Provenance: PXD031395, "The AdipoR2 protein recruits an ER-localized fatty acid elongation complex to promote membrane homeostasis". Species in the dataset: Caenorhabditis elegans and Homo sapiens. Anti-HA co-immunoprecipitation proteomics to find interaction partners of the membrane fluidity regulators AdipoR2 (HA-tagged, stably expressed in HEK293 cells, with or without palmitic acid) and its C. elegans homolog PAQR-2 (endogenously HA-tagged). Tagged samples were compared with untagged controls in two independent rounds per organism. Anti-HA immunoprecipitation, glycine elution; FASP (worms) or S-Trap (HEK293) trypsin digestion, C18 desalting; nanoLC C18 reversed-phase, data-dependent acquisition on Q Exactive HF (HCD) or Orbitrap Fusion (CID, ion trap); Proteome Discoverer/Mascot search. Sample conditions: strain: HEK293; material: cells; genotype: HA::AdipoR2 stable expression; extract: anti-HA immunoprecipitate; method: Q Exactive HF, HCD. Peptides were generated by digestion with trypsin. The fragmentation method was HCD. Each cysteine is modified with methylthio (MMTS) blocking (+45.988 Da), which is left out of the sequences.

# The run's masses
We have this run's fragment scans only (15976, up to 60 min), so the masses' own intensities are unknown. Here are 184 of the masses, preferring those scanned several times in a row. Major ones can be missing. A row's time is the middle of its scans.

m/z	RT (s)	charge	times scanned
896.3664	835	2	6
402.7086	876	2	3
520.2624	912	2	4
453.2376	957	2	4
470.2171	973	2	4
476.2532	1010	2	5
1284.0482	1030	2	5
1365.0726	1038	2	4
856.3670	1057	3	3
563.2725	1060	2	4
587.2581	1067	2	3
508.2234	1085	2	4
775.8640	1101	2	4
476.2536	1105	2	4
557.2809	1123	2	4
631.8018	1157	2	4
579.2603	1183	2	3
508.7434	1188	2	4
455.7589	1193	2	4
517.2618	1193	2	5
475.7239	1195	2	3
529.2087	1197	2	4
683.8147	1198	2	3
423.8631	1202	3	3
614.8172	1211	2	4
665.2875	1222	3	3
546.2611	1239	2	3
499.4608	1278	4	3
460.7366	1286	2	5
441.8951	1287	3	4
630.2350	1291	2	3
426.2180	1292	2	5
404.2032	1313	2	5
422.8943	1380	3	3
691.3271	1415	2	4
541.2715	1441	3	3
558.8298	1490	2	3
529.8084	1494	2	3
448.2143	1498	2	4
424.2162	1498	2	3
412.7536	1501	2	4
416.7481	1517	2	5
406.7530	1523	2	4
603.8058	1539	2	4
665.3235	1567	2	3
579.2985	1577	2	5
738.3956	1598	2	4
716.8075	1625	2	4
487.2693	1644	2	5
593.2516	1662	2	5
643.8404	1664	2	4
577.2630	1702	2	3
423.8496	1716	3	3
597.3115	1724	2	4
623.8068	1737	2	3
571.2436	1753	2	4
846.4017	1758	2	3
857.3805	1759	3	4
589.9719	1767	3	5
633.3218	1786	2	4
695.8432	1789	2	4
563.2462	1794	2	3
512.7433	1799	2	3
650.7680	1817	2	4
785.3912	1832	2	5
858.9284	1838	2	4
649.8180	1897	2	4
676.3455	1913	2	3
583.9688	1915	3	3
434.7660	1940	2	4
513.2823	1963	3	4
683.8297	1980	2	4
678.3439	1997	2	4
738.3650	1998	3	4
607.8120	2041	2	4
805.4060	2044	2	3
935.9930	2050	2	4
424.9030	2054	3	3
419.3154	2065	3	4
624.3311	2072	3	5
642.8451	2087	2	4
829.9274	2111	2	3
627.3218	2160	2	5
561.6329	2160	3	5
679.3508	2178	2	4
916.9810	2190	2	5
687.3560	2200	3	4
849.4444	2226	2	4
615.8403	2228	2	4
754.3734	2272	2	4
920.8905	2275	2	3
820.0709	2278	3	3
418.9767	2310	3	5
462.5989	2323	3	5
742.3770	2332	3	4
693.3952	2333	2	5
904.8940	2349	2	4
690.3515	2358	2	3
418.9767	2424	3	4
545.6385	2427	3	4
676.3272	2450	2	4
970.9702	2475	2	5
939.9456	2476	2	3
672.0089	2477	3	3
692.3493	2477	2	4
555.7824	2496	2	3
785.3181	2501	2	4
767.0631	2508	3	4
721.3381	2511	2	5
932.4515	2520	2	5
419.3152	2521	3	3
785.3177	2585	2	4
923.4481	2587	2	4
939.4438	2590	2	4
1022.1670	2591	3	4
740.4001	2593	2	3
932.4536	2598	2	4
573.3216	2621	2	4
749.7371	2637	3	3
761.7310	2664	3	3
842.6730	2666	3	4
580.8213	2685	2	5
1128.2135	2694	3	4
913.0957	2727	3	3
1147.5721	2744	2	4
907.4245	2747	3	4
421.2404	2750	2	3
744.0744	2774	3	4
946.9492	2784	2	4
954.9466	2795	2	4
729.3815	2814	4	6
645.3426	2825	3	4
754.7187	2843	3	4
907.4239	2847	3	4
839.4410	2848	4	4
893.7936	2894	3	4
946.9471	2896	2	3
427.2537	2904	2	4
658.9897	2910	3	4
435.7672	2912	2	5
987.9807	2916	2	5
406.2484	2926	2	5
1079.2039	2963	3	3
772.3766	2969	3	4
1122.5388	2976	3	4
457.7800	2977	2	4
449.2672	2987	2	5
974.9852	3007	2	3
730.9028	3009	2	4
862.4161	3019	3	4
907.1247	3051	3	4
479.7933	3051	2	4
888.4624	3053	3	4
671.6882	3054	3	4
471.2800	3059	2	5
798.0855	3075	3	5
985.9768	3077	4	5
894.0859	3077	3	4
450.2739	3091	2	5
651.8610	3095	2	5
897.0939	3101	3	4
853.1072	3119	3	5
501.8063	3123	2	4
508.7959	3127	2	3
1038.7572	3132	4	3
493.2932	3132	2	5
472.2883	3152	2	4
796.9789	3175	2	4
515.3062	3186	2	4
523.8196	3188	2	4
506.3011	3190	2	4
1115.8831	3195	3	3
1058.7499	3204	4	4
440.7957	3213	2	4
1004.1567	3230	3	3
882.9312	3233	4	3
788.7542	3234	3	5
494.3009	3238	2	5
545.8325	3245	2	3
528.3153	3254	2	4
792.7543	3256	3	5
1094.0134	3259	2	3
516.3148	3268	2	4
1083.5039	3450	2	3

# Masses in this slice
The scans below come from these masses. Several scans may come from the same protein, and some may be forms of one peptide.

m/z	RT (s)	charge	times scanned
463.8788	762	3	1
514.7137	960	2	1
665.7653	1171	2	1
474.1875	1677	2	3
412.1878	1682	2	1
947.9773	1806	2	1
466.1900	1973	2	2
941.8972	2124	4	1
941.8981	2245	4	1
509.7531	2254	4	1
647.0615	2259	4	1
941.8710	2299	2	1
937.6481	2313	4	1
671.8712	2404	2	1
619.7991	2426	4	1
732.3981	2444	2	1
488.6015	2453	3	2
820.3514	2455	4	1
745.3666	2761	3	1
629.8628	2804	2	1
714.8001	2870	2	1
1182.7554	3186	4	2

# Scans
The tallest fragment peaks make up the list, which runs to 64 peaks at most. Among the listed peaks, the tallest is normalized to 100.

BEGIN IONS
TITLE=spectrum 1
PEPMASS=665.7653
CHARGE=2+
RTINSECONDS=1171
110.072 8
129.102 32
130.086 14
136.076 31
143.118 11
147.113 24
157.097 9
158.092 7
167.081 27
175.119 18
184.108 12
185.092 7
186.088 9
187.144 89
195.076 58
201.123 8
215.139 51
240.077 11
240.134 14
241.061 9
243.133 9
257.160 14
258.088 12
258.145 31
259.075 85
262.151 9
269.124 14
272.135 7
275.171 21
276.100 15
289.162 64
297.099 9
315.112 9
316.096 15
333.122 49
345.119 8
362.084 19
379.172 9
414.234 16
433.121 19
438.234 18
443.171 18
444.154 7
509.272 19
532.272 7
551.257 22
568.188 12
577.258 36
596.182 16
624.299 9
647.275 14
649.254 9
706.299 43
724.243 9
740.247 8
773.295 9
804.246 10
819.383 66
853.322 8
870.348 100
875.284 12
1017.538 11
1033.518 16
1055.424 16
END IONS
Ion assignments:
- y1, 147.11
- y2, 275.17
- y3, 438.23
- y4, 509.27
- y5, 624.30
- y6, 773.30
- y7, 870.35
- y9, 1055.42
- b2, 276.10
- b3, 333.12
- y1-H2O, 129.10
- y1-NH3, 130.09
- y2-H2O, 257.16
- y2-NH3, 258.15
- y7-NH3, 853.32
- b2-H2O, 258.09
- b2-NH3, 259.08
- b3-CH4SO, 269.12
- b3-H2O, 315.11
- b3-NH3, 316.10
- b4-H2O, 443.17
- b4-NH3, 444.15
- b7-H2O, 804.25
- b8-H2O, 875.28
- internal-PCD, 362.08
- internal-PCDA, 433.12
- internal-PCDAY, 596.18
- internal-PCDAYQ, 724.24
- Y immonium, 136.08
Putative peptide: QM[Oxidation]GQPCDAYQK 99%
From: Desmoplakin (DSP, P15924)

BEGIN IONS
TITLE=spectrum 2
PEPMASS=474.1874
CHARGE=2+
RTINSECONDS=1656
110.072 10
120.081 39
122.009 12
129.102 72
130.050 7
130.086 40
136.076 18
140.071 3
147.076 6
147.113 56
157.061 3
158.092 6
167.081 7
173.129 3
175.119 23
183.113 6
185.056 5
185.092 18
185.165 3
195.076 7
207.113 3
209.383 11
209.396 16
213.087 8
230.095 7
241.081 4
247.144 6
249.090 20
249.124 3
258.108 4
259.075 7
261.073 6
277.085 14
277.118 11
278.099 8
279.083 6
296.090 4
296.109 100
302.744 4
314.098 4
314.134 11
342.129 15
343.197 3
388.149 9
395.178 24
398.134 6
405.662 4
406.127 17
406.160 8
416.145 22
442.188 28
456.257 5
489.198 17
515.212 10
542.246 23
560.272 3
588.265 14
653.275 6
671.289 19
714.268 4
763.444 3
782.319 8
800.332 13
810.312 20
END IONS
Ion assignments:
- y1, 147.11
- y2, 296.11
- y3, 395.18
- y4, 542.25
- y5, 671.29
- y6, 800.33
- b2, 277.09
- b3, 406.13
- y1-H2O, 129.10
- y1-NH3, 130.09
- y2-H2O, 278.10
- y2-NH3, 279.08
- y5-H2O, 653.28
- y6-H2O, 782.32
- b2-CH4SO, 213.09
- b2-H2O, 259.08
- b3-CH4SO, 342.13
- b4-CH4SO, 489.20
- b5-CH4SO, 588.27
- a2, 249.09
- parent-CH4SO^2, 442.19
- internal-FV, 247.14
- internal-EF-CO, 249.12
- internal-EF, 277.12
- internal-EEF-H2O, 388.15
- internal-EEF, 406.16
- F immonium, 120.08
Putative peptide: M[Oxidation]EEFVCK 99%
From: Adiponectin receptor protein 2 (ADIPOR2, Q86V24)

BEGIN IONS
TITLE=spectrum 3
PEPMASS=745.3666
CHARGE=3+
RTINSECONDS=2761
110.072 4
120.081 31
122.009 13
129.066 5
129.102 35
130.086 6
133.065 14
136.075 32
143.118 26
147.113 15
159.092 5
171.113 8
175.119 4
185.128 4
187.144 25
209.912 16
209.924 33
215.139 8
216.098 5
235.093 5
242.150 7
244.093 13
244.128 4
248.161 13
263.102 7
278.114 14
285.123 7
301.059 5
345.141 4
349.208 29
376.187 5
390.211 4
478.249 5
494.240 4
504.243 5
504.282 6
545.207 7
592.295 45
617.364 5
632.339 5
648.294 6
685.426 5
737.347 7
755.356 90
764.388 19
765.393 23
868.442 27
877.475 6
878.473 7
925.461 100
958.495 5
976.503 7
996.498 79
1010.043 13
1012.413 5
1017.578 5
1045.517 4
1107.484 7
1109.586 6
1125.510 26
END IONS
Ion assignments:
- y1, 147.11
- y2, 248.16
- y3, 349.21
- y4, 478.25
- y5, 592.30
- y6, 755.36
- y7, 868.44
- y8, 925.46
- y9, 996.50
- y10, 1109.59
- b4, 504.28
- b5, 617.36
- b9, 976.50
- b10, 1125.51
- y1-H2O, 129.10
- y1-NH3, 130.09
- y6-H2O, 737.35
- b4-NH3^2, 244.13
- b9-H2O, 958.50
- internal-AG, 129.07
- internal-GI-CO, 143.12
- internal-GI, 171.11
- internal-IA, 185.13
- internal-NE-CO, 216.10
- internal-LQ, 242.15
- internal-NE, 244.09
- internal-DF, 263.10
- internal-YN, 278.11
- internal-NET, 345.14
- internal-DFL, 376.19
- internal-DFLQ, 504.24
- F immonium, 120.08
- Y immonium, 136.08
Putative peptide: IKDFLQGSSCIAGIYNETTK 99%
From: Desmoplakin (DSP, P15924)

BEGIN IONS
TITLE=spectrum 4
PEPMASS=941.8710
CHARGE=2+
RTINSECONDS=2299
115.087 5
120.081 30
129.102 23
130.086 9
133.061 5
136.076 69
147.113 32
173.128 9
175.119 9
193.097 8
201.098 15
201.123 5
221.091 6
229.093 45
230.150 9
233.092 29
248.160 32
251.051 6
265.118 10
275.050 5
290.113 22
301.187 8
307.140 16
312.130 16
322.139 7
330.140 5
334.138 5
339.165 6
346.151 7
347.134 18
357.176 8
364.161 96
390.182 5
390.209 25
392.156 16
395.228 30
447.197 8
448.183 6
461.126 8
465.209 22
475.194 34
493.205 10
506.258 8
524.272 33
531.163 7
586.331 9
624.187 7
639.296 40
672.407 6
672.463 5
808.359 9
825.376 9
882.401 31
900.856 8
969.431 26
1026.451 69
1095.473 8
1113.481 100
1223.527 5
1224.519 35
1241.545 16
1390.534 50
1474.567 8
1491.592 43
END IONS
Ion assignments:
- y1, 147.11
- y2, 248.16
- y3, 395.23
- y4, 524.27
- y5, 639.30
- y6, 825.38
- y7, 882.40
- y8, 969.43
- y9, 1026.45
- y10, 1113.48
- y11, 1241.55
- y12, 1390.53
- y13, 1491.59
- b4, 229.09
- b5, 392.16
- b6, 493.21
- y1-H2O, 129.10
- y1-NH3, 130.09
- y2-H2O, 230.15
- y4-H2O, 506.26
- y6-NH3, 808.36
- y10-H2O, 1095.47
- y11-H2O, 1223.53
- y11-NH3, 1224.52
- y13-NH3, 1474.57
- b6-H2O, 475.19
- b7-H2O, 624.19
- a4, 201.10
- a5, 364.16
- a6, 465.21
- internal-GY-CO, 193.10
- internal-GY, 221.09
- internal-TC, 251.05
- internal-YT, 265.12
- internal-GYT, 322.14
- F immonium, 120.08
- Y immonium, 136.08
Putative peptide: GGGGYTCQSGSGWDEFTK 99%
From: Desmoplakin (DSP, P15924)

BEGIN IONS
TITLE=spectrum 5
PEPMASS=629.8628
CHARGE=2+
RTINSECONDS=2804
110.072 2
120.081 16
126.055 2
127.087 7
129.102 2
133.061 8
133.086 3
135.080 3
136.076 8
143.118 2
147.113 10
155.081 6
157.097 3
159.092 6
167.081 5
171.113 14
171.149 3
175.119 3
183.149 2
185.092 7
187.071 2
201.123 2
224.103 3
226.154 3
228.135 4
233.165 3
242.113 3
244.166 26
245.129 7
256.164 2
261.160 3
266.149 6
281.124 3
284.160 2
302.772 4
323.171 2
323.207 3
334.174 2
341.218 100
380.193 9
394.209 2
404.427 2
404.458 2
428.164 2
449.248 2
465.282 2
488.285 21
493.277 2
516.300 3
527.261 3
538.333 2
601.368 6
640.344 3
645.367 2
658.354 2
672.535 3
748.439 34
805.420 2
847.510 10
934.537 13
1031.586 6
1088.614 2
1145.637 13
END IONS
Ion assignments:
- y1, 147.11
- y2, 244.17
- y3, 341.22
- y4, 488.29
- y5, 601.37
- y6, 748.44
- y7, 847.51
- y8, 934.54
- y9, 1031.59
- y9^2, 516.30
- y10, 1088.61
- y11, 1145.64
- b2, 171.11
- b3, 228.14
- b7, 658.35
- y1-H2O, 129.10
- y2-H2O, 226.15
- y3-H2O, 323.21
- b5-H2O, 394.21
- b6-H2O, 493.28
- b7-H2O, 640.34
- a2, 143.12
- internal-GP-CO, 127.09
- internal-GP, 155.08
- internal-PS-CO, 157.10
- internal-PS-H2O, 167.08
- internal-PS, 185.09
- internal-GPS-H2O, 224.10
- internal-FI-CO, 233.17
- internal-GPS, 242.11
- internal-FP, 245.13
- internal-FI, 261.16
- internal-PSV-H2O, 266.15
- internal-PSV, 284.16
- internal-SVF, 334.17
- F immonium, 120.08
Putative peptide: LGGPSVFIFPPK 50%; else LGGPSVFLFPPK 50%

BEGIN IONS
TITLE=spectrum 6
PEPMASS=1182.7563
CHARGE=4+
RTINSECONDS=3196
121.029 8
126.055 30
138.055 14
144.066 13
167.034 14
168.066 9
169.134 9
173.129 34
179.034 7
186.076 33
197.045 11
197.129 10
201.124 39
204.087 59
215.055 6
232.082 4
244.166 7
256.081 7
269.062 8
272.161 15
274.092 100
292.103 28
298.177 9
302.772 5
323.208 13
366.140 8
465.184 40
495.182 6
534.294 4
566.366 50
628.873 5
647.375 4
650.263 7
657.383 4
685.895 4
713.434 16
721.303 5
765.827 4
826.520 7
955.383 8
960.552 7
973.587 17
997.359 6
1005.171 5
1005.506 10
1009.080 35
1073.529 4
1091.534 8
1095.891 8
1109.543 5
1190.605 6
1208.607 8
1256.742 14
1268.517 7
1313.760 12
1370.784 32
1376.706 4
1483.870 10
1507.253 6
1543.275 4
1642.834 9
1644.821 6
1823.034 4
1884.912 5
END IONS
Ion assignments: -
Putative peptide: not identified

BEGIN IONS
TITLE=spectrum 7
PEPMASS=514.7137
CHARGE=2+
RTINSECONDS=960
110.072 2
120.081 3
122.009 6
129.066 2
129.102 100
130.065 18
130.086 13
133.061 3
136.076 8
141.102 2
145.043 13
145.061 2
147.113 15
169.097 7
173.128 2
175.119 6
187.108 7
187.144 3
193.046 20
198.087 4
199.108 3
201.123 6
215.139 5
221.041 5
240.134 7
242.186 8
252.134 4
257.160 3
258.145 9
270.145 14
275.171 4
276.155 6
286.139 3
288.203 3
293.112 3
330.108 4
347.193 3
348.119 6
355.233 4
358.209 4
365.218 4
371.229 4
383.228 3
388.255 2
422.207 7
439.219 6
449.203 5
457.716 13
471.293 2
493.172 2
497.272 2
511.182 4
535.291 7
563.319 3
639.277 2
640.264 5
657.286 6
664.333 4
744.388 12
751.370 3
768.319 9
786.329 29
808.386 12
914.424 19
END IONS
Ion assignments:
- y1, 147.11
- y2, 275.17
- y3, 422.21
- y4, 535.29
- y5, 664.33
- y6, 751.37
- y7, 808.39
- b2, 221.04
- y1-H2O, 129.10
- y1-NH3, 130.09
- y2-H2O, 257.16
- y2-NH3, 258.15
- y3-CH4SO, 358.21
- y4-CH4SO, 471.29
- y7-CH4SO, 744.39
- a2, 193.05
Putative peptide: ACGSEIM[Oxidation]QK 99%
From: Desmoplakin (DSP, P15924)

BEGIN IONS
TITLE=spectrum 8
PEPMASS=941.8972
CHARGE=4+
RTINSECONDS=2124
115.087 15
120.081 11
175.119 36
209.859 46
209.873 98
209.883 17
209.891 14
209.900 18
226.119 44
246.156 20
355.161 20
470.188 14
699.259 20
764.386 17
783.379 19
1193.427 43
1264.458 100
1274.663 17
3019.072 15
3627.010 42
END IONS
Ion assignments:
- y11, 1274.66
- y14^2, 783.38
- b6, 699.26
- b10, 1193.43
- b11, 1264.46
- internal-PQE, 355.16
- internal-PQED, 470.19
- F immonium, 120.08
Putative peptide: SSEEHEYSDEAPQEDEGFMGM[Oxidation]SPLLQAHHAMEK with an M+2 precursor 55%; else anything else 45%
From: Adiponectin receptor protein 2 (ADIPOR2, Q86V24), if the peptide is right

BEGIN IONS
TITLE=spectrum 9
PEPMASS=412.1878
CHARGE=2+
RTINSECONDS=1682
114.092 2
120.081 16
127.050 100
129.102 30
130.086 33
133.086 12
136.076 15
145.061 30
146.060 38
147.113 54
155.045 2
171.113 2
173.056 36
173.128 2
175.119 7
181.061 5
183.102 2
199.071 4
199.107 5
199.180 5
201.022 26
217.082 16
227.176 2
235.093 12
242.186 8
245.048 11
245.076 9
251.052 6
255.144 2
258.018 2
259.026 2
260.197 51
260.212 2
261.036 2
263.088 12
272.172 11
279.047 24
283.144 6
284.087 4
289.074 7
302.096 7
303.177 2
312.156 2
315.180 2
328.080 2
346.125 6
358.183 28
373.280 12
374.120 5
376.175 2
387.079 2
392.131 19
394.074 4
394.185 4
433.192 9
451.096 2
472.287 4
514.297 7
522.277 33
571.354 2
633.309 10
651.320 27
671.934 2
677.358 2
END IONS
Ion assignments:
- y1, 147.11
- y2, 260.20
- y3, 373.28
- y4, 522.28
- y5, 651.32
- b2, 173.06
- b3, 302.10
- b4, 451.10
- y1-H2O, 129.10
- y1-NH3, 130.09
- y2-H2O, 242.19
- y5-H2O, 633.31
- b2-H2O, 155.05
- b3-H2O, 284.09
- a2, 145.06
- internal-ECI-H2O, 374.12
- internal-CIL, 376.18
- internal-ECI, 392.13
- internal-DEC, 394.07
Putative peptide: GDECILK 99%
From: Desmoplakin (DSP, P15924)

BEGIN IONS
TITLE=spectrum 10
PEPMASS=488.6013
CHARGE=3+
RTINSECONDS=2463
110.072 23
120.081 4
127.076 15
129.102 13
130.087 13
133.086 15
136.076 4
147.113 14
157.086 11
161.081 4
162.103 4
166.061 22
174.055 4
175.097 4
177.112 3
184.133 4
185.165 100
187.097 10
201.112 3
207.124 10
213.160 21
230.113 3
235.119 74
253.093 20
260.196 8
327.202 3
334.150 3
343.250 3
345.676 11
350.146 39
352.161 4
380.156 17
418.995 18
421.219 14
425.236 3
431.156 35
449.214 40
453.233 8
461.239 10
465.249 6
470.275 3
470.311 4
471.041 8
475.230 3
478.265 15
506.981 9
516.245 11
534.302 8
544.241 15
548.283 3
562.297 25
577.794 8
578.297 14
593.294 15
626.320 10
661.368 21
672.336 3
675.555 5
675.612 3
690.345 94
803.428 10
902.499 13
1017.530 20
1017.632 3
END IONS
Ion assignments:
- y1, 147.11
- y2, 260.20
- y3, 478.27
- y4, 593.29
- y5, 690.35
- y5^2, 345.68
- y6, 803.43
- y7, 902.50
- y8, 1017.53
- y9^2, 577.79
- y10^2, 626.32
- b2, 213.16
- b5, 562.30
- b6, 661.37
- y1-H2O, 129.10
- y1-NH3, 130.09
- y3-NH3, 461.24
- y5-H2O, 672.34
- a2, 185.17
- a5, 534.30
- internal-PH-CO, 207.12
- internal-PH, 235.12
- internal-HD, 253.09
- internal-PHD, 350.15
- internal-HDV, 352.16
- internal-DVLP, 425.24
- internal-PDW[Dioxidation], 431.16
- internal-PHDV, 449.21
- internal-HDVL, 465.25
- internal-LPDW[Dioxidation], 544.24
- H immonium, 110.07
Putative peptide: VIPHDVLPDW[Dioxidation]LK 90%
From: Adiponectin receptor protein 2 (ADIPOR2, Q86V24)

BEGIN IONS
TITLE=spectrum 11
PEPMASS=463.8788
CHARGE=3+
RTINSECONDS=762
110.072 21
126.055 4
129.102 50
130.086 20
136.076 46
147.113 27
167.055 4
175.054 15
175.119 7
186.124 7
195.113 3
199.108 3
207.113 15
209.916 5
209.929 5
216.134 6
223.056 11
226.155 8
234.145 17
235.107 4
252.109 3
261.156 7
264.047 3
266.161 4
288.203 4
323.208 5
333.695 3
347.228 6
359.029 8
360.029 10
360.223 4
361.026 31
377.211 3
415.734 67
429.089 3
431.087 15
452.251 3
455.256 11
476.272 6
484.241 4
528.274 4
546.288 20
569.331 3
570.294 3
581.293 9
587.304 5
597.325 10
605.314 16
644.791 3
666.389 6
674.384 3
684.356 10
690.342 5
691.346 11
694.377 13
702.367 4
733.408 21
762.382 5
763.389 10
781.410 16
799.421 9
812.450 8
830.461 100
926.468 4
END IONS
Ion assignments:
- y1, 147.11
- y5, 546.29
- y6, 674.38
- y8, 926.47
- y10^2, 570.29
- y11^2, 644.79
- y1-H2O, 129.10
- y1-NH3, 130.09
- y5-H2O, 528.27
- a2, 223.06
- H immonium, 110.07
Putative peptide: TCNVDHKPSNTK 90%
From: Immunoglobulin heavy constant gamma 4 (IGHG4, P01861) (or a close relative)

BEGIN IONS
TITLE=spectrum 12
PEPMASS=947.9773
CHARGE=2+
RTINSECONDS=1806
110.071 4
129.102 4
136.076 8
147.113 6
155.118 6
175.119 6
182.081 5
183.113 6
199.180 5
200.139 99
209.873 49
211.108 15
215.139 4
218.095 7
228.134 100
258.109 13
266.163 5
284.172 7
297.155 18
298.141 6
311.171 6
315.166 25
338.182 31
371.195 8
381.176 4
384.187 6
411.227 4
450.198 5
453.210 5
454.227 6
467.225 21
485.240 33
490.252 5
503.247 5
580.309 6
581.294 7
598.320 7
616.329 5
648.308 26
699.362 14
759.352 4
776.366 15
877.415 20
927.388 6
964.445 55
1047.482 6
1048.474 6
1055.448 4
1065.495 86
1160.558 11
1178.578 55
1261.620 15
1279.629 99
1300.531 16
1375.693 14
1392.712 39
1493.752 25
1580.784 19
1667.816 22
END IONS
Ion assignments:
- y1, 147.11
- y2, 284.17
- y4, 485.24
- y5, 648.31
- y6, 776.37
- y7, 877.42
- y8, 964.45
- y9, 1065.50
- y10, 1178.58
- y11, 1279.63
- y12, 1392.71
- y13, 1493.75
- y14, 1580.78
- y15, 1667.82
- b2, 228.13
- b3, 315.17
- b5, 503.25
- b6, 616.33
- y1-H2O, 129.10
- y2-H2O, 266.16
- y9-H2O, 1047.48
- y9-NH3, 1048.47
- y10-H2O, 1160.56
- y11-H2O, 1261.62
- y12-NH3, 1375.69
- b2-NH3, 211.11
- b3-H2O, 297.16
- b3-NH3, 298.14
- b4-H2O, 384.19
- b6-H2O, 598.32
- b7-H2O, 699.36
- a2, 200.14
- internal-TL, 215.14
- H immonium, 110.07
- Y immonium, 136.08
Putative peptide: NLSSTLTLTSTQYNSHK 99%

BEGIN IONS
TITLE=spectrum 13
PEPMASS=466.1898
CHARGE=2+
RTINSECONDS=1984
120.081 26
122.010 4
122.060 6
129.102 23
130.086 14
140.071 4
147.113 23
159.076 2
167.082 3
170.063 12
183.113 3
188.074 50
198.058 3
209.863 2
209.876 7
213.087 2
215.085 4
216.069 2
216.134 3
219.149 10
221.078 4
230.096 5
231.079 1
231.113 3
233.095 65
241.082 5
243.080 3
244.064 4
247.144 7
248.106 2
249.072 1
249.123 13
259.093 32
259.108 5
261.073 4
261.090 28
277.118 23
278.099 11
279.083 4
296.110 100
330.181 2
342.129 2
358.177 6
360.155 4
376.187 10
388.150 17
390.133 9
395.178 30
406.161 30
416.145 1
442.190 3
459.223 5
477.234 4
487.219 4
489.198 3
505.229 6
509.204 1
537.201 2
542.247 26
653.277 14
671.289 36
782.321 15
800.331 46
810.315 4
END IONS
Relative to scan 2, this peptide measures about 16.00 Da lighter. The peaks in common include that scan's y1, y2, y3, y4, y5 and y6. Shifted by that mass: that scan's b2 to 261.09, b3 to 390.13.
Ion assignments:
- y1, 147.11
- y2, 296.11
- y3, 395.18
- y4, 542.25
- y5, 671.29
- y6, 800.33
- b2, 261.09
- b3, 390.13
- b4, 537.20
- y1-H2O, 129.10
- y1-NH3, 130.09
- y2-H2O, 278.10
- y2-NH3, 279.08
- y5-H2O, 653.28
- y6-H2O, 782.32
- b2-H2O, 243.08
- a2, 233.10
- a4, 509.20
- internal-FV-CO, 219.15
- internal-VC-CO, 221.08
- internal-EE-H2O, 241.08
- internal-FV, 247.14
- internal-VC, 249.07
- internal-EF-CO, 249.12
- internal-EE, 259.09
- internal-EF-H2O, 259.11
- internal-EF, 277.12
- internal-EFV-H2O, 358.18
- internal-EFV, 376.19
- internal-EEF-H2O, 388.15
- internal-EEF, 406.16
- internal-EEFV, 505.23
- F immonium, 120.08
Putative peptide: MEEFVCK 99%
From: Adiponectin receptor protein 2 (ADIPOR2, Q86V24)

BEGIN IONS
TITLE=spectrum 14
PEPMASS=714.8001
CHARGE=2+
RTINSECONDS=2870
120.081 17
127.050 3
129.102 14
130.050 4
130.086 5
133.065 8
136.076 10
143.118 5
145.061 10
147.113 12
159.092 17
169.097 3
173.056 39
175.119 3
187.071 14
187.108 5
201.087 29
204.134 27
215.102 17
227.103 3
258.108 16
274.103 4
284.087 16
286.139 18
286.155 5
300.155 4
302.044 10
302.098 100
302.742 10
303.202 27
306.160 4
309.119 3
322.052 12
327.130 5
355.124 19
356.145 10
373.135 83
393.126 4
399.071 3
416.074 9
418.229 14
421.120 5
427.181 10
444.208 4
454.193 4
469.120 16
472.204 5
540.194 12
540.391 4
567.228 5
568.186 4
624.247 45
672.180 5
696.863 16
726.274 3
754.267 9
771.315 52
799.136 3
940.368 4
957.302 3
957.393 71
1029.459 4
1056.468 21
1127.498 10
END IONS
Ion assignments:
- y1, 147.11
- y2, 204.13
- y3, 303.20
- y4, 418.23
- y5, 567.23
- y6, 624.25
- y7, 771.32
- y8, 957.39
- y9, 1056.47
- y10, 1127.50
- b2, 173.06
- b3, 302.10
- b4, 373.14
- b5, 472.20
- y1-H2O, 129.10
- y1-NH3, 130.09
- y2-NH3, 187.11
- y8-NH3, 940.37
- b3-H2O, 284.09
- b4-H2O, 355.12
- b5-H2O, 454.19
- a2, 145.06
- a3, 274.10
- a5, 444.21
- internal-GE, 187.07
- internal-EA, 201.09
- internal-DV, 215.10
- internal-GEA, 258.11
- internal-VW, 286.16
- internal-EAV, 300.16
- internal-GCD, 322.05
- internal-GCDV, 421.12
- internal-FGCD, 469.12
- F immonium, 120.08
- W immonium, 159.09
Putative peptide: DGEAVWFGCDVGK 99%
From: Bleomycin hydrolase (BLMH, Q13867)

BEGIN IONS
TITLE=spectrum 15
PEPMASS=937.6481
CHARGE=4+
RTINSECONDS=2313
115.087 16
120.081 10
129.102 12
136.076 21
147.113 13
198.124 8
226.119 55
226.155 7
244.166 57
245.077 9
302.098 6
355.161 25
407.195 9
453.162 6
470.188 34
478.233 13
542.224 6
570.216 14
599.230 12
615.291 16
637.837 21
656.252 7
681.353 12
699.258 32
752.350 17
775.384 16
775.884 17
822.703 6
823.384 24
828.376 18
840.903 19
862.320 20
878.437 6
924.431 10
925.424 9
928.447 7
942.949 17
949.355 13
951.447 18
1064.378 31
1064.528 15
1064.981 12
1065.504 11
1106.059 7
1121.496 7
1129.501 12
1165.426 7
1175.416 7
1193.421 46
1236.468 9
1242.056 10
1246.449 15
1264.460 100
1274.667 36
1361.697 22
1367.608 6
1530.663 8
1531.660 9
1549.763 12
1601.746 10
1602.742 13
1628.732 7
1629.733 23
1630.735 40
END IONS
Ion assignments:
- y1, 147.11
- y3, 407.20
- y4, 478.23
- y5, 615.29
- y6, 752.35
- y7, 823.38
- y8, 951.45
- y9, 1064.53
- y11, 1274.67
- y11^2, 637.84
- y12, 1361.70
- y12^2, 681.35
- y14, 1549.76
- y14^2, 775.38
- y15^2, 840.90
- y17^2, 942.95
- y19^2, 1064.98
- y20^2, 1129.50
- y22^2, 1242.06
- y22^3, 828.38
- b5, 570.22
- b6, 699.26
- b7, 862.32
- b8, 949.36
- b9, 1064.38
- b10, 1193.42
- b11, 1264.46
- y1-H2O, 129.10
- b10-H2O, 1175.42
- b11-H2O, 1246.45
- a10, 1165.43
- a11, 1236.47
- internal-PQ-CO, 198.12
- internal-PQ, 226.12
- internal-DE, 245.08
- internal-DEG, 302.10
- internal-PQE, 355.16
- internal-PQED, 470.19
- internal-PQEDE, 599.23
- internal-PQEDEG, 656.25
- F immonium, 120.08
- Y immonium, 136.08
- y14^2 isotope, 775.88
Putative peptide: SSEEHEYSDEAPQEDEGFMGMSPLLQAHHAMEK with an M+1 precursor 99%
From: Adiponectin receptor protein 2 (ADIPOR2, Q86V24)

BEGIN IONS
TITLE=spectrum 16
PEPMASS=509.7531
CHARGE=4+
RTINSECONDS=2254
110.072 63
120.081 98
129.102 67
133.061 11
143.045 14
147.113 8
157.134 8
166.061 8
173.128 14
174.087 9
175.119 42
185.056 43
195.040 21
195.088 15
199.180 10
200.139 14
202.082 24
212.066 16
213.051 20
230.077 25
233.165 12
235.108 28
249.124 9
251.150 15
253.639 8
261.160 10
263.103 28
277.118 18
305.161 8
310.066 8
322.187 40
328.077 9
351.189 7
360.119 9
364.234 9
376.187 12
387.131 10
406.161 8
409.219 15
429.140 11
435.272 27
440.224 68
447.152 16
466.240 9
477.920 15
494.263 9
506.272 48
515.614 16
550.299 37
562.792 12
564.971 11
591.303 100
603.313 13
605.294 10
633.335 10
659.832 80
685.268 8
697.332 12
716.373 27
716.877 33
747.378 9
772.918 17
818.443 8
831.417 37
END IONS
Ion assignments:
- y1, 175.12
- y2, 322.19
- y3, 409.22
- y4, 506.27
- y4^2, 253.64
- y7, 831.42
- y8^2, 494.26
- y9^2, 562.79
- y10^2, 591.30
- y11^2, 659.83
- y11^3, 440.22
- y12^2, 716.37
- y12^3, 477.92
- y13^2, 772.92
- y13^3, 515.61
- b2, 230.08
- y2-NH3, 305.16
- b2-H2O, 212.07
- b2-NH3, 213.05
- b3-NH3, 328.08
- a2, 202.08
- internal-HG, 195.09
- internal-FL-CO, 233.17
- internal-SF, 235.11
- internal-LH, 251.15
- internal-FL, 261.16
- internal-DF, 263.10
- internal-GHR, 351.19
- internal-LLH, 364.23
- internal-DFL, 376.19
- H immonium, 110.07
- F immonium, 120.08
- y12^2 isotope, 716.88
Putative peptide: DNDFLLHGHRPPMPSFR 99%
From: Adiponectin receptor protein 2 (ADIPOR2, Q86V24)
Looks chimeric with: AKFEELNM[Oxidation]DLFR (3+, m/z 510.25): b2 200.14, y3 435.27, y4 550.30, b5 605.29, y5 697.33

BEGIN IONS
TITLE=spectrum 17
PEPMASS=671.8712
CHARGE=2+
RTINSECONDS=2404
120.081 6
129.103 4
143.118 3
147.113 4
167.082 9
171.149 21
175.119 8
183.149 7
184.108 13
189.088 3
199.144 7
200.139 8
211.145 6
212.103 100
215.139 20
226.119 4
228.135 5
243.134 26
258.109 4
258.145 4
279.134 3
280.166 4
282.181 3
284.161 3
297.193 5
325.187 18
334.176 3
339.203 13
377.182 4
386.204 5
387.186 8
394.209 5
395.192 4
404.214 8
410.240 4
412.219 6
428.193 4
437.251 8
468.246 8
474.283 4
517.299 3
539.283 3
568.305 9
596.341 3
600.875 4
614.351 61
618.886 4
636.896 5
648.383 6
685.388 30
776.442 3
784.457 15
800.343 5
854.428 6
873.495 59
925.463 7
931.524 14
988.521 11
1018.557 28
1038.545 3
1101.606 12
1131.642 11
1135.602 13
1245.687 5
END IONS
Ion assignments:
- y1, 147.11
- y3, 404.21
- y4, 517.30
- y5, 614.35
- y6, 685.39
- y7, 784.46
- y8, 931.52
- y9, 1018.56
- y10, 1131.64
- y11, 1245.69
- b2, 212.10
- b3, 325.19
- b4, 412.22
- y1-H2O, 129.10
- y2-H2O, 258.15
- y3-H2O, 386.20
- y3-NH3, 387.19
- y5-H2O, 596.34
- b4-H2O, 394.21
- b4-NH3, 395.19
- a2, 184.11
- a3, 297.19
- internal-PL-CO, 183.15
- internal-NI-CO, 200.14
- internal-PL, 211.15
- internal-NI, 228.14
- internal-QE, 258.11
- internal-APL, 282.18
- internal-SFV, 334.18
- internal-PLQ, 339.20
- internal-APLQ, 410.24
- internal-PLQE, 468.25
- F immonium, 120.08
Putative peptide: PNISFVAPLQEK 99%
From: Adiponectin receptor protein 2 (ADIPOR2, Q86V24)

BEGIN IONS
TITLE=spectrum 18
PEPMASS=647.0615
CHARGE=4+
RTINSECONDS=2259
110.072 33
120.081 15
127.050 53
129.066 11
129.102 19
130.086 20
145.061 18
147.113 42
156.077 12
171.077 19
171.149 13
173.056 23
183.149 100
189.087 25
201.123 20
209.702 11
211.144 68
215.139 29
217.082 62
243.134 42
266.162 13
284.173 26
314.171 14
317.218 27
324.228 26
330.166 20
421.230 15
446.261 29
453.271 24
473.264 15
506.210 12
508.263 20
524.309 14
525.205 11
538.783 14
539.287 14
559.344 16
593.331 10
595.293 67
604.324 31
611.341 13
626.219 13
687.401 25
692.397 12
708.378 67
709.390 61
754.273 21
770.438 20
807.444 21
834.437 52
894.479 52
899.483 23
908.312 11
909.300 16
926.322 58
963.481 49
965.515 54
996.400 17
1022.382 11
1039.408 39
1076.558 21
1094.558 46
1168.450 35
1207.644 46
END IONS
Ion assignments:
- y1, 147.11
- y2, 284.17
- y3, 421.23
- y4, 508.26
- y5, 595.29
- y6, 708.38
- y7, 807.44
- y8, 894.48
- y9, 965.52
- y10, 1094.56
- y11, 1207.64
- y11^2, 604.32
- y13^2, 709.39
- y13^3, 473.26
- b2, 173.06
- b6, 626.22
- b7, 754.27
- b9, 926.32
- b10, 1039.41
- b11, 1168.45
- y1-H2O, 129.10
- y1-NH3, 130.09
- y2-H2O, 266.16
- y10-H2O^2, 538.78
- b9-H2O, 908.31
- b9-NH3, 909.30
- b10-NH3, 1022.38
- a2, 145.06
- internal-PI-CO, 183.15
- internal-LS, 201.12
- internal-PI, 211.14
- internal-LE-CO, 215.14
- internal-LE, 243.13
- internal-LEA, 314.17
- internal-PIL, 324.23
- internal-LEPI, 453.27
- internal-PILEA, 524.31
- internal-PILEAS, 611.34
- H immonium, 110.07
- y10-H2O^2 isotope, 539.29
Putative peptide: GDNDSHQGDLEPILEASVLSSHHK 99%
From: Adiponectin receptor protein 2 (ADIPOR2, Q86V24)

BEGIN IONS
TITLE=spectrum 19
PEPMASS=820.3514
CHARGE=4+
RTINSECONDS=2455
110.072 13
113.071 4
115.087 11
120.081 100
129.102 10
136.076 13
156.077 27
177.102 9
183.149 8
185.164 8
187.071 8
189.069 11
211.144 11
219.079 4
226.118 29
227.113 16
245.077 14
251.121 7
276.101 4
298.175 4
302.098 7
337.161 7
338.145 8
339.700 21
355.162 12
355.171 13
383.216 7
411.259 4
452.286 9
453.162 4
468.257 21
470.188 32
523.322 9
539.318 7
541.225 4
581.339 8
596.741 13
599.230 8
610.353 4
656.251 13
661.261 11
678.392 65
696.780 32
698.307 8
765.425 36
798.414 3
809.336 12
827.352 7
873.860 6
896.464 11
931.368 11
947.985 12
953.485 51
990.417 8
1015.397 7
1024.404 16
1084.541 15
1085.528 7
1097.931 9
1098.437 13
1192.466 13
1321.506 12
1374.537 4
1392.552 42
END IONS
Ion assignments:
- y1, 156.08
- y2, 227.11
- y3, 355.17
- y4, 468.26
- y5, 581.34
- y6, 678.39
- y6^2, 339.70
- y7, 765.43
- y7^2, 383.22
- y8, 896.46
- y9, 953.49
- b6, 698.31
- b7, 827.35
- b8, 990.42
- b10, 1192.47
- b10^2, 596.74
- b11, 1321.51
- b11^2, 661.26
- b12, 1392.55
- b12^2, 696.78
- b14^2, 809.34
- b15^2, 873.86
- b16^2, 931.37
- b18^2, 1024.40
- b19^2, 1097.93
- y3-H2O, 337.16
- y3-NH3, 338.15
- y4-NH3^2, 226.12
- b12-H2O, 1374.54
- b18-H2O^2, 1015.40
- internal-PL-CO, 183.15
- internal-EG, 187.07
- internal-MG, 189.07
- internal-PL, 211.14
- internal-MS, 219.08
- internal-DE, 245.08
- internal-GMS, 276.10
- internal-SPL, 298.18
- internal-DEG, 302.10
- internal-PQE, 355.16
- internal-SPLL, 411.26
- internal-PLLQ, 452.29
- internal-PQED, 470.19
- internal-PLLQA, 523.32
- internal-PQEDE, 599.23
- internal-PQEDEG, 656.25
- H immonium, 110.07
- F immonium, 120.08
- Y immonium, 136.08
- b19^2 isotope, 1098.44
Putative peptide: KSSEEHEYSDEAPQEDEGFMGMSPLLQAH 99%
From: Adiponectin receptor protein 2 (ADIPOR2, Q86V24)

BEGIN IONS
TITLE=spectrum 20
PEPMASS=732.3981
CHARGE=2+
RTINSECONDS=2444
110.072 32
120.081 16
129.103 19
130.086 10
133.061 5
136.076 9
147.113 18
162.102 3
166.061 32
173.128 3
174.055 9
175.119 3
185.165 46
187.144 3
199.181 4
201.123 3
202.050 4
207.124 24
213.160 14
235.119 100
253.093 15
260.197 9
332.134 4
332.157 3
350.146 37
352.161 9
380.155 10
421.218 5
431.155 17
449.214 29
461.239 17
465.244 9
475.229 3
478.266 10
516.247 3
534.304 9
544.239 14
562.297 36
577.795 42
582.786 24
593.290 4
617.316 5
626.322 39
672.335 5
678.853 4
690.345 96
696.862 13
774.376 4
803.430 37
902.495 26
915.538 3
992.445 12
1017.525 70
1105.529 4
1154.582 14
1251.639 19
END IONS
The same neutral mass as scan 10, in a different charge state and at about the same time. Recurring here: scan 10's y3, y4, y5, y6, y7, y8, y9^2 and y10^2.
Ion assignments:
- y1, 147.11
- y2, 260.20
- y3, 478.27
- y4, 593.29
- y5, 690.35
- y6, 803.43
- y7, 902.50
- y8, 1017.53
- y9, 1154.58
- y9^2, 577.80
- y10, 1251.64
- y10^2, 626.32
- b2, 213.16
- b5, 562.30
- y1-H2O, 129.10
- y1-NH3, 130.09
- y3-NH3, 461.24
- y5-H2O, 672.34
- y10-H2O^2, 617.32
- a2, 185.17
- a5, 534.30
- internal-PH-CO, 207.12
- internal-PH, 235.12
- internal-HD, 253.09
- internal-PHD, 350.15
- internal-HDV, 352.16
- internal-PDW[Dioxidation], 431.16
- internal-PHDV, 449.21
- internal-HDVL, 465.24
- internal-LPDW[Dioxidation], 544.24
- H immonium, 110.07
Putative peptide: VIPHDVLPDW[Dioxidation]LK 90%
From: Adiponectin receptor protein 2 (ADIPOR2, Q86V24)

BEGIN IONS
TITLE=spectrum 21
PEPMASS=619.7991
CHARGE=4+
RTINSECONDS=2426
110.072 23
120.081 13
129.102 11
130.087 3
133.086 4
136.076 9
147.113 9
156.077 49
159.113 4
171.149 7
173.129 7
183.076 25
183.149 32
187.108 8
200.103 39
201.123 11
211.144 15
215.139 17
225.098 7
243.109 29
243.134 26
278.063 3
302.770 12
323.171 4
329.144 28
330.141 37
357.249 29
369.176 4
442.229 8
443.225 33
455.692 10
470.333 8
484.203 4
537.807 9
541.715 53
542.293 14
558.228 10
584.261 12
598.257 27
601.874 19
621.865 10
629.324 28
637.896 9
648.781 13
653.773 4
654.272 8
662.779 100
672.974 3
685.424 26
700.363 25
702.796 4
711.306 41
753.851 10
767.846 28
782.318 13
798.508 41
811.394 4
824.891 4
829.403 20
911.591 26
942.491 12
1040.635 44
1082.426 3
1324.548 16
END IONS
Ion assignments:
- y1, 156.08
- y2, 243.11
- y3, 330.14
- y4, 443.23
- y5, 542.29
- y6, 629.32
- y7, 700.36
- y8, 829.40
- y9, 942.49
- b5, 558.23
- b7, 782.32
- b8^2, 455.69
- b9^2, 484.20
- b10, 1082.43
- b10^2, 541.72
- b11^2, 598.26
- b12, 1324.55
- b12^2, 662.78
- b13^2, 711.31
- b14^2, 767.85
- y2-H2O, 225.10
- y8-H2O, 811.39
- b12-H2O^2, 653.77
- b12-NH3^2, 654.27
- b13-NH3^2, 702.80
- internal-SV-CO, 159.11
- internal-LS-CO, 173.13
- internal-PI-CO, 183.15
- internal-SV, 187.11
- internal-LS, 201.12
- internal-PI, 211.14
- internal-LE-CO, 215.14
- internal-LE, 243.13
- H immonium, 110.07
Putative peptide: RGDNDSHQGDLEPILEASVLSSH 99%
From: Adiponectin receptor protein 2 (ADIPOR2, Q86V24)

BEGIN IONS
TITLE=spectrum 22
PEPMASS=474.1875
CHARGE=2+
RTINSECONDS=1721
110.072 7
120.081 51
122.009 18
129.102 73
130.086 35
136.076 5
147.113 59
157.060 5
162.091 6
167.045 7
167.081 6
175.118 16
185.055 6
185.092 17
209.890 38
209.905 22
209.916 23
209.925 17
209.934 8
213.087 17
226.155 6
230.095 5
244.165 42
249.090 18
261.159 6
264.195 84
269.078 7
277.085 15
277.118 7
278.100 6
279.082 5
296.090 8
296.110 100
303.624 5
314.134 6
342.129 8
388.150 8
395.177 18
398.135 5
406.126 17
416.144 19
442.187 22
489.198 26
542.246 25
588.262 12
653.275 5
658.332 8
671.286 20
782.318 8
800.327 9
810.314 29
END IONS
Same precursor as scan 2. The peaks in common include scan 2's b2, b3, y1, y2, y3, y4, y5 and y6.
Ion assignments:
- y1, 147.11
- y2, 296.11
- y3, 395.18
- y4, 542.25
- y5, 671.29
- y6, 800.33
- b2, 277.09
- b3, 406.13
- y1-H2O, 129.10
- y1-NH3, 130.09
- y2-H2O, 278.10
- y2-NH3, 279.08
- y5-H2O, 653.28
- y6-H2O, 782.32
- b2-CH4SO, 213.09
- b3-CH4SO, 342.13
- b4-CH4SO, 489.20
- b5-CH4SO, 588.26
- a2, 249.09
- parent-CH4SO^2, 442.19
- F immonium, 120.08
Putative peptide: M[Oxidation]EEFVCK 99%
From: Adiponectin receptor protein 2 (ADIPOR2, Q86V24)

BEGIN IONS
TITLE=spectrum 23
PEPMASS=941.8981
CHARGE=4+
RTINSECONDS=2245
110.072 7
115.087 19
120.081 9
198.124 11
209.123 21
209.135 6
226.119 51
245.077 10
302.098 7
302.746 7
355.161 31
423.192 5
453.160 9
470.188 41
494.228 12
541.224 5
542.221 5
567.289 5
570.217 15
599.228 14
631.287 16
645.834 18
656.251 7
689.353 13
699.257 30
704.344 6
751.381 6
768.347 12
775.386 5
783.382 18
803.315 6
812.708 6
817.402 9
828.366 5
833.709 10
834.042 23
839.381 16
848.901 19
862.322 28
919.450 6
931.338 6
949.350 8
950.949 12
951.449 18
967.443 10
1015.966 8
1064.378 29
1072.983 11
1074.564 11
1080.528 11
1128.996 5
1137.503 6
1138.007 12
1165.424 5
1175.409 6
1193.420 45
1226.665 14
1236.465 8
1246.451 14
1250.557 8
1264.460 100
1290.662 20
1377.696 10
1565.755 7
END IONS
Ion assignments:
- y3, 423.19
- y4, 494.23
- y5, 631.29
- y6, 768.35
- y7, 839.38
- y8, 967.44
- y9, 1080.53
- y11, 1290.66
- y11^2, 645.83
- y12, 1377.70
- y12^2, 689.35
- y14, 1565.76
- y14^2, 783.38
- y15^2, 848.90
- y17^2, 950.95
- y19^2, 1072.98
- y20^2, 1137.50
- y22^3, 833.71
- b5, 570.22
- b6, 699.26
- b7, 862.32
- b8, 949.35
- b9, 1064.38
- b10, 1193.42
- b11, 1264.46
- y5-CH4SO, 567.29
- y6-CH4SO, 704.34
- y7-CH4SO, 775.39
- y11-CH4SO, 1226.67
- y14-CH4SO^2, 751.38
- y20-NH3^2, 1129.00
- b8-H2O, 931.34
- b10-H2O, 1175.41
- b11-H2O, 1246.45
- a5, 542.22
- a10, 1165.42
- a11, 1236.47
- internal-PQ-CO, 198.12
- internal-PQ, 226.12
- internal-DE, 245.08
- internal-DEG, 302.10
- internal-PQE, 355.16
- internal-PQED, 470.19
- internal-PQEDE, 599.23
- internal-PQEDEG, 656.25
- H immonium, 110.07
- F immonium, 120.08
- y22^3 isotope, 834.04
- y17^2 isotope, 951.45
- y20^2 isotope, 1138.01
Putative peptide: SSEEHEYSDEAPQEDEGFMGMSPLLQAHHAM[Oxidation]EK with an M+2 precursor 95%
From: Adiponectin receptor protein 2 (ADIPOR2, Q86V24)

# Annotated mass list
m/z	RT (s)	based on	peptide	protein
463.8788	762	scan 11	TCNVDHKPSNTK	IGHG4 (or a close relative)
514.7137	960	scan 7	ACGSEIM[Oxidation]QK	DSP
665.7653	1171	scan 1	QM[Oxidation]GQPCDAYQK	DSP
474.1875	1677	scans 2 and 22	M[Oxidation]EEFVCK	ADIPOR2
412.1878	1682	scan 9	GDECILK	DSP
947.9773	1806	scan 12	NLSSTLTLTSTQYNSHK	-
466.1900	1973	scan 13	MEEFVCK	ADIPOR2
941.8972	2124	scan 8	SSEEHEYSDEAPQEDEGFMGM[Oxidation]SPLLQAHHAMEK with an M+2 precursor (uncertain)	ADIPOR2, if the peptide is right
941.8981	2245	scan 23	SSEEHEYSDEAPQEDEGFMGMSPLLQAHHAM[Oxidation]EK with an M+2 precursor	ADIPOR2
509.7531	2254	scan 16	DNDFLLHGHRPPMPSFR	ADIPOR2
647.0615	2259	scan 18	GDNDSHQGDLEPILEASVLSSHHK	ADIPOR2
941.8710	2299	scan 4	GGGGYTCQSGSGWDEFTK	DSP
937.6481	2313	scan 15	SSEEHEYSDEAPQEDEGFMGMSPLLQAHHAMEK with an M+1 precursor	ADIPOR2
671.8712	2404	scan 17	PNISFVAPLQEK	ADIPOR2
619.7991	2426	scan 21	RGDNDSHQGDLEPILEASVLSSH	ADIPOR2
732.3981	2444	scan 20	VIPHDVLPDW[Dioxidation]LK	ADIPOR2
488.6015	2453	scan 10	VIPHDVLPDW[Dioxidation]LK	ADIPOR2
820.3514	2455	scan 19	KSSEEHEYSDEAPQEDEGFMGMSPLLQAH	ADIPOR2
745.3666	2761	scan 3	IKDFLQGSSCIAGIYNETTK	DSP
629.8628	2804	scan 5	LGGPSVFIFPPK (I or L uncertain)	-
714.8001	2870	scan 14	DGEAVWFGCDVGK	BLMH
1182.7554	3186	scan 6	unknown	-

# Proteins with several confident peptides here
- Scans 1, 3, 4, 7 and 9: 5 peptides of Desmoplakin (DSP, P15924). These scans cover residues 130-140, 168-185, 479-485, 1279-1287 and 2250-2269 of its 2871 residues.
- Scans 2, 10, 13, 15, 16, 17, 18, 19, 20, 21, 22 and 23: 8 peptides of Adiponectin receptor protein 2 (ADIPOR2, Q86V24). These scans cover residues 32-97, 105-133 and 170-181 of its 386 residues. Scan 8 may belong here too.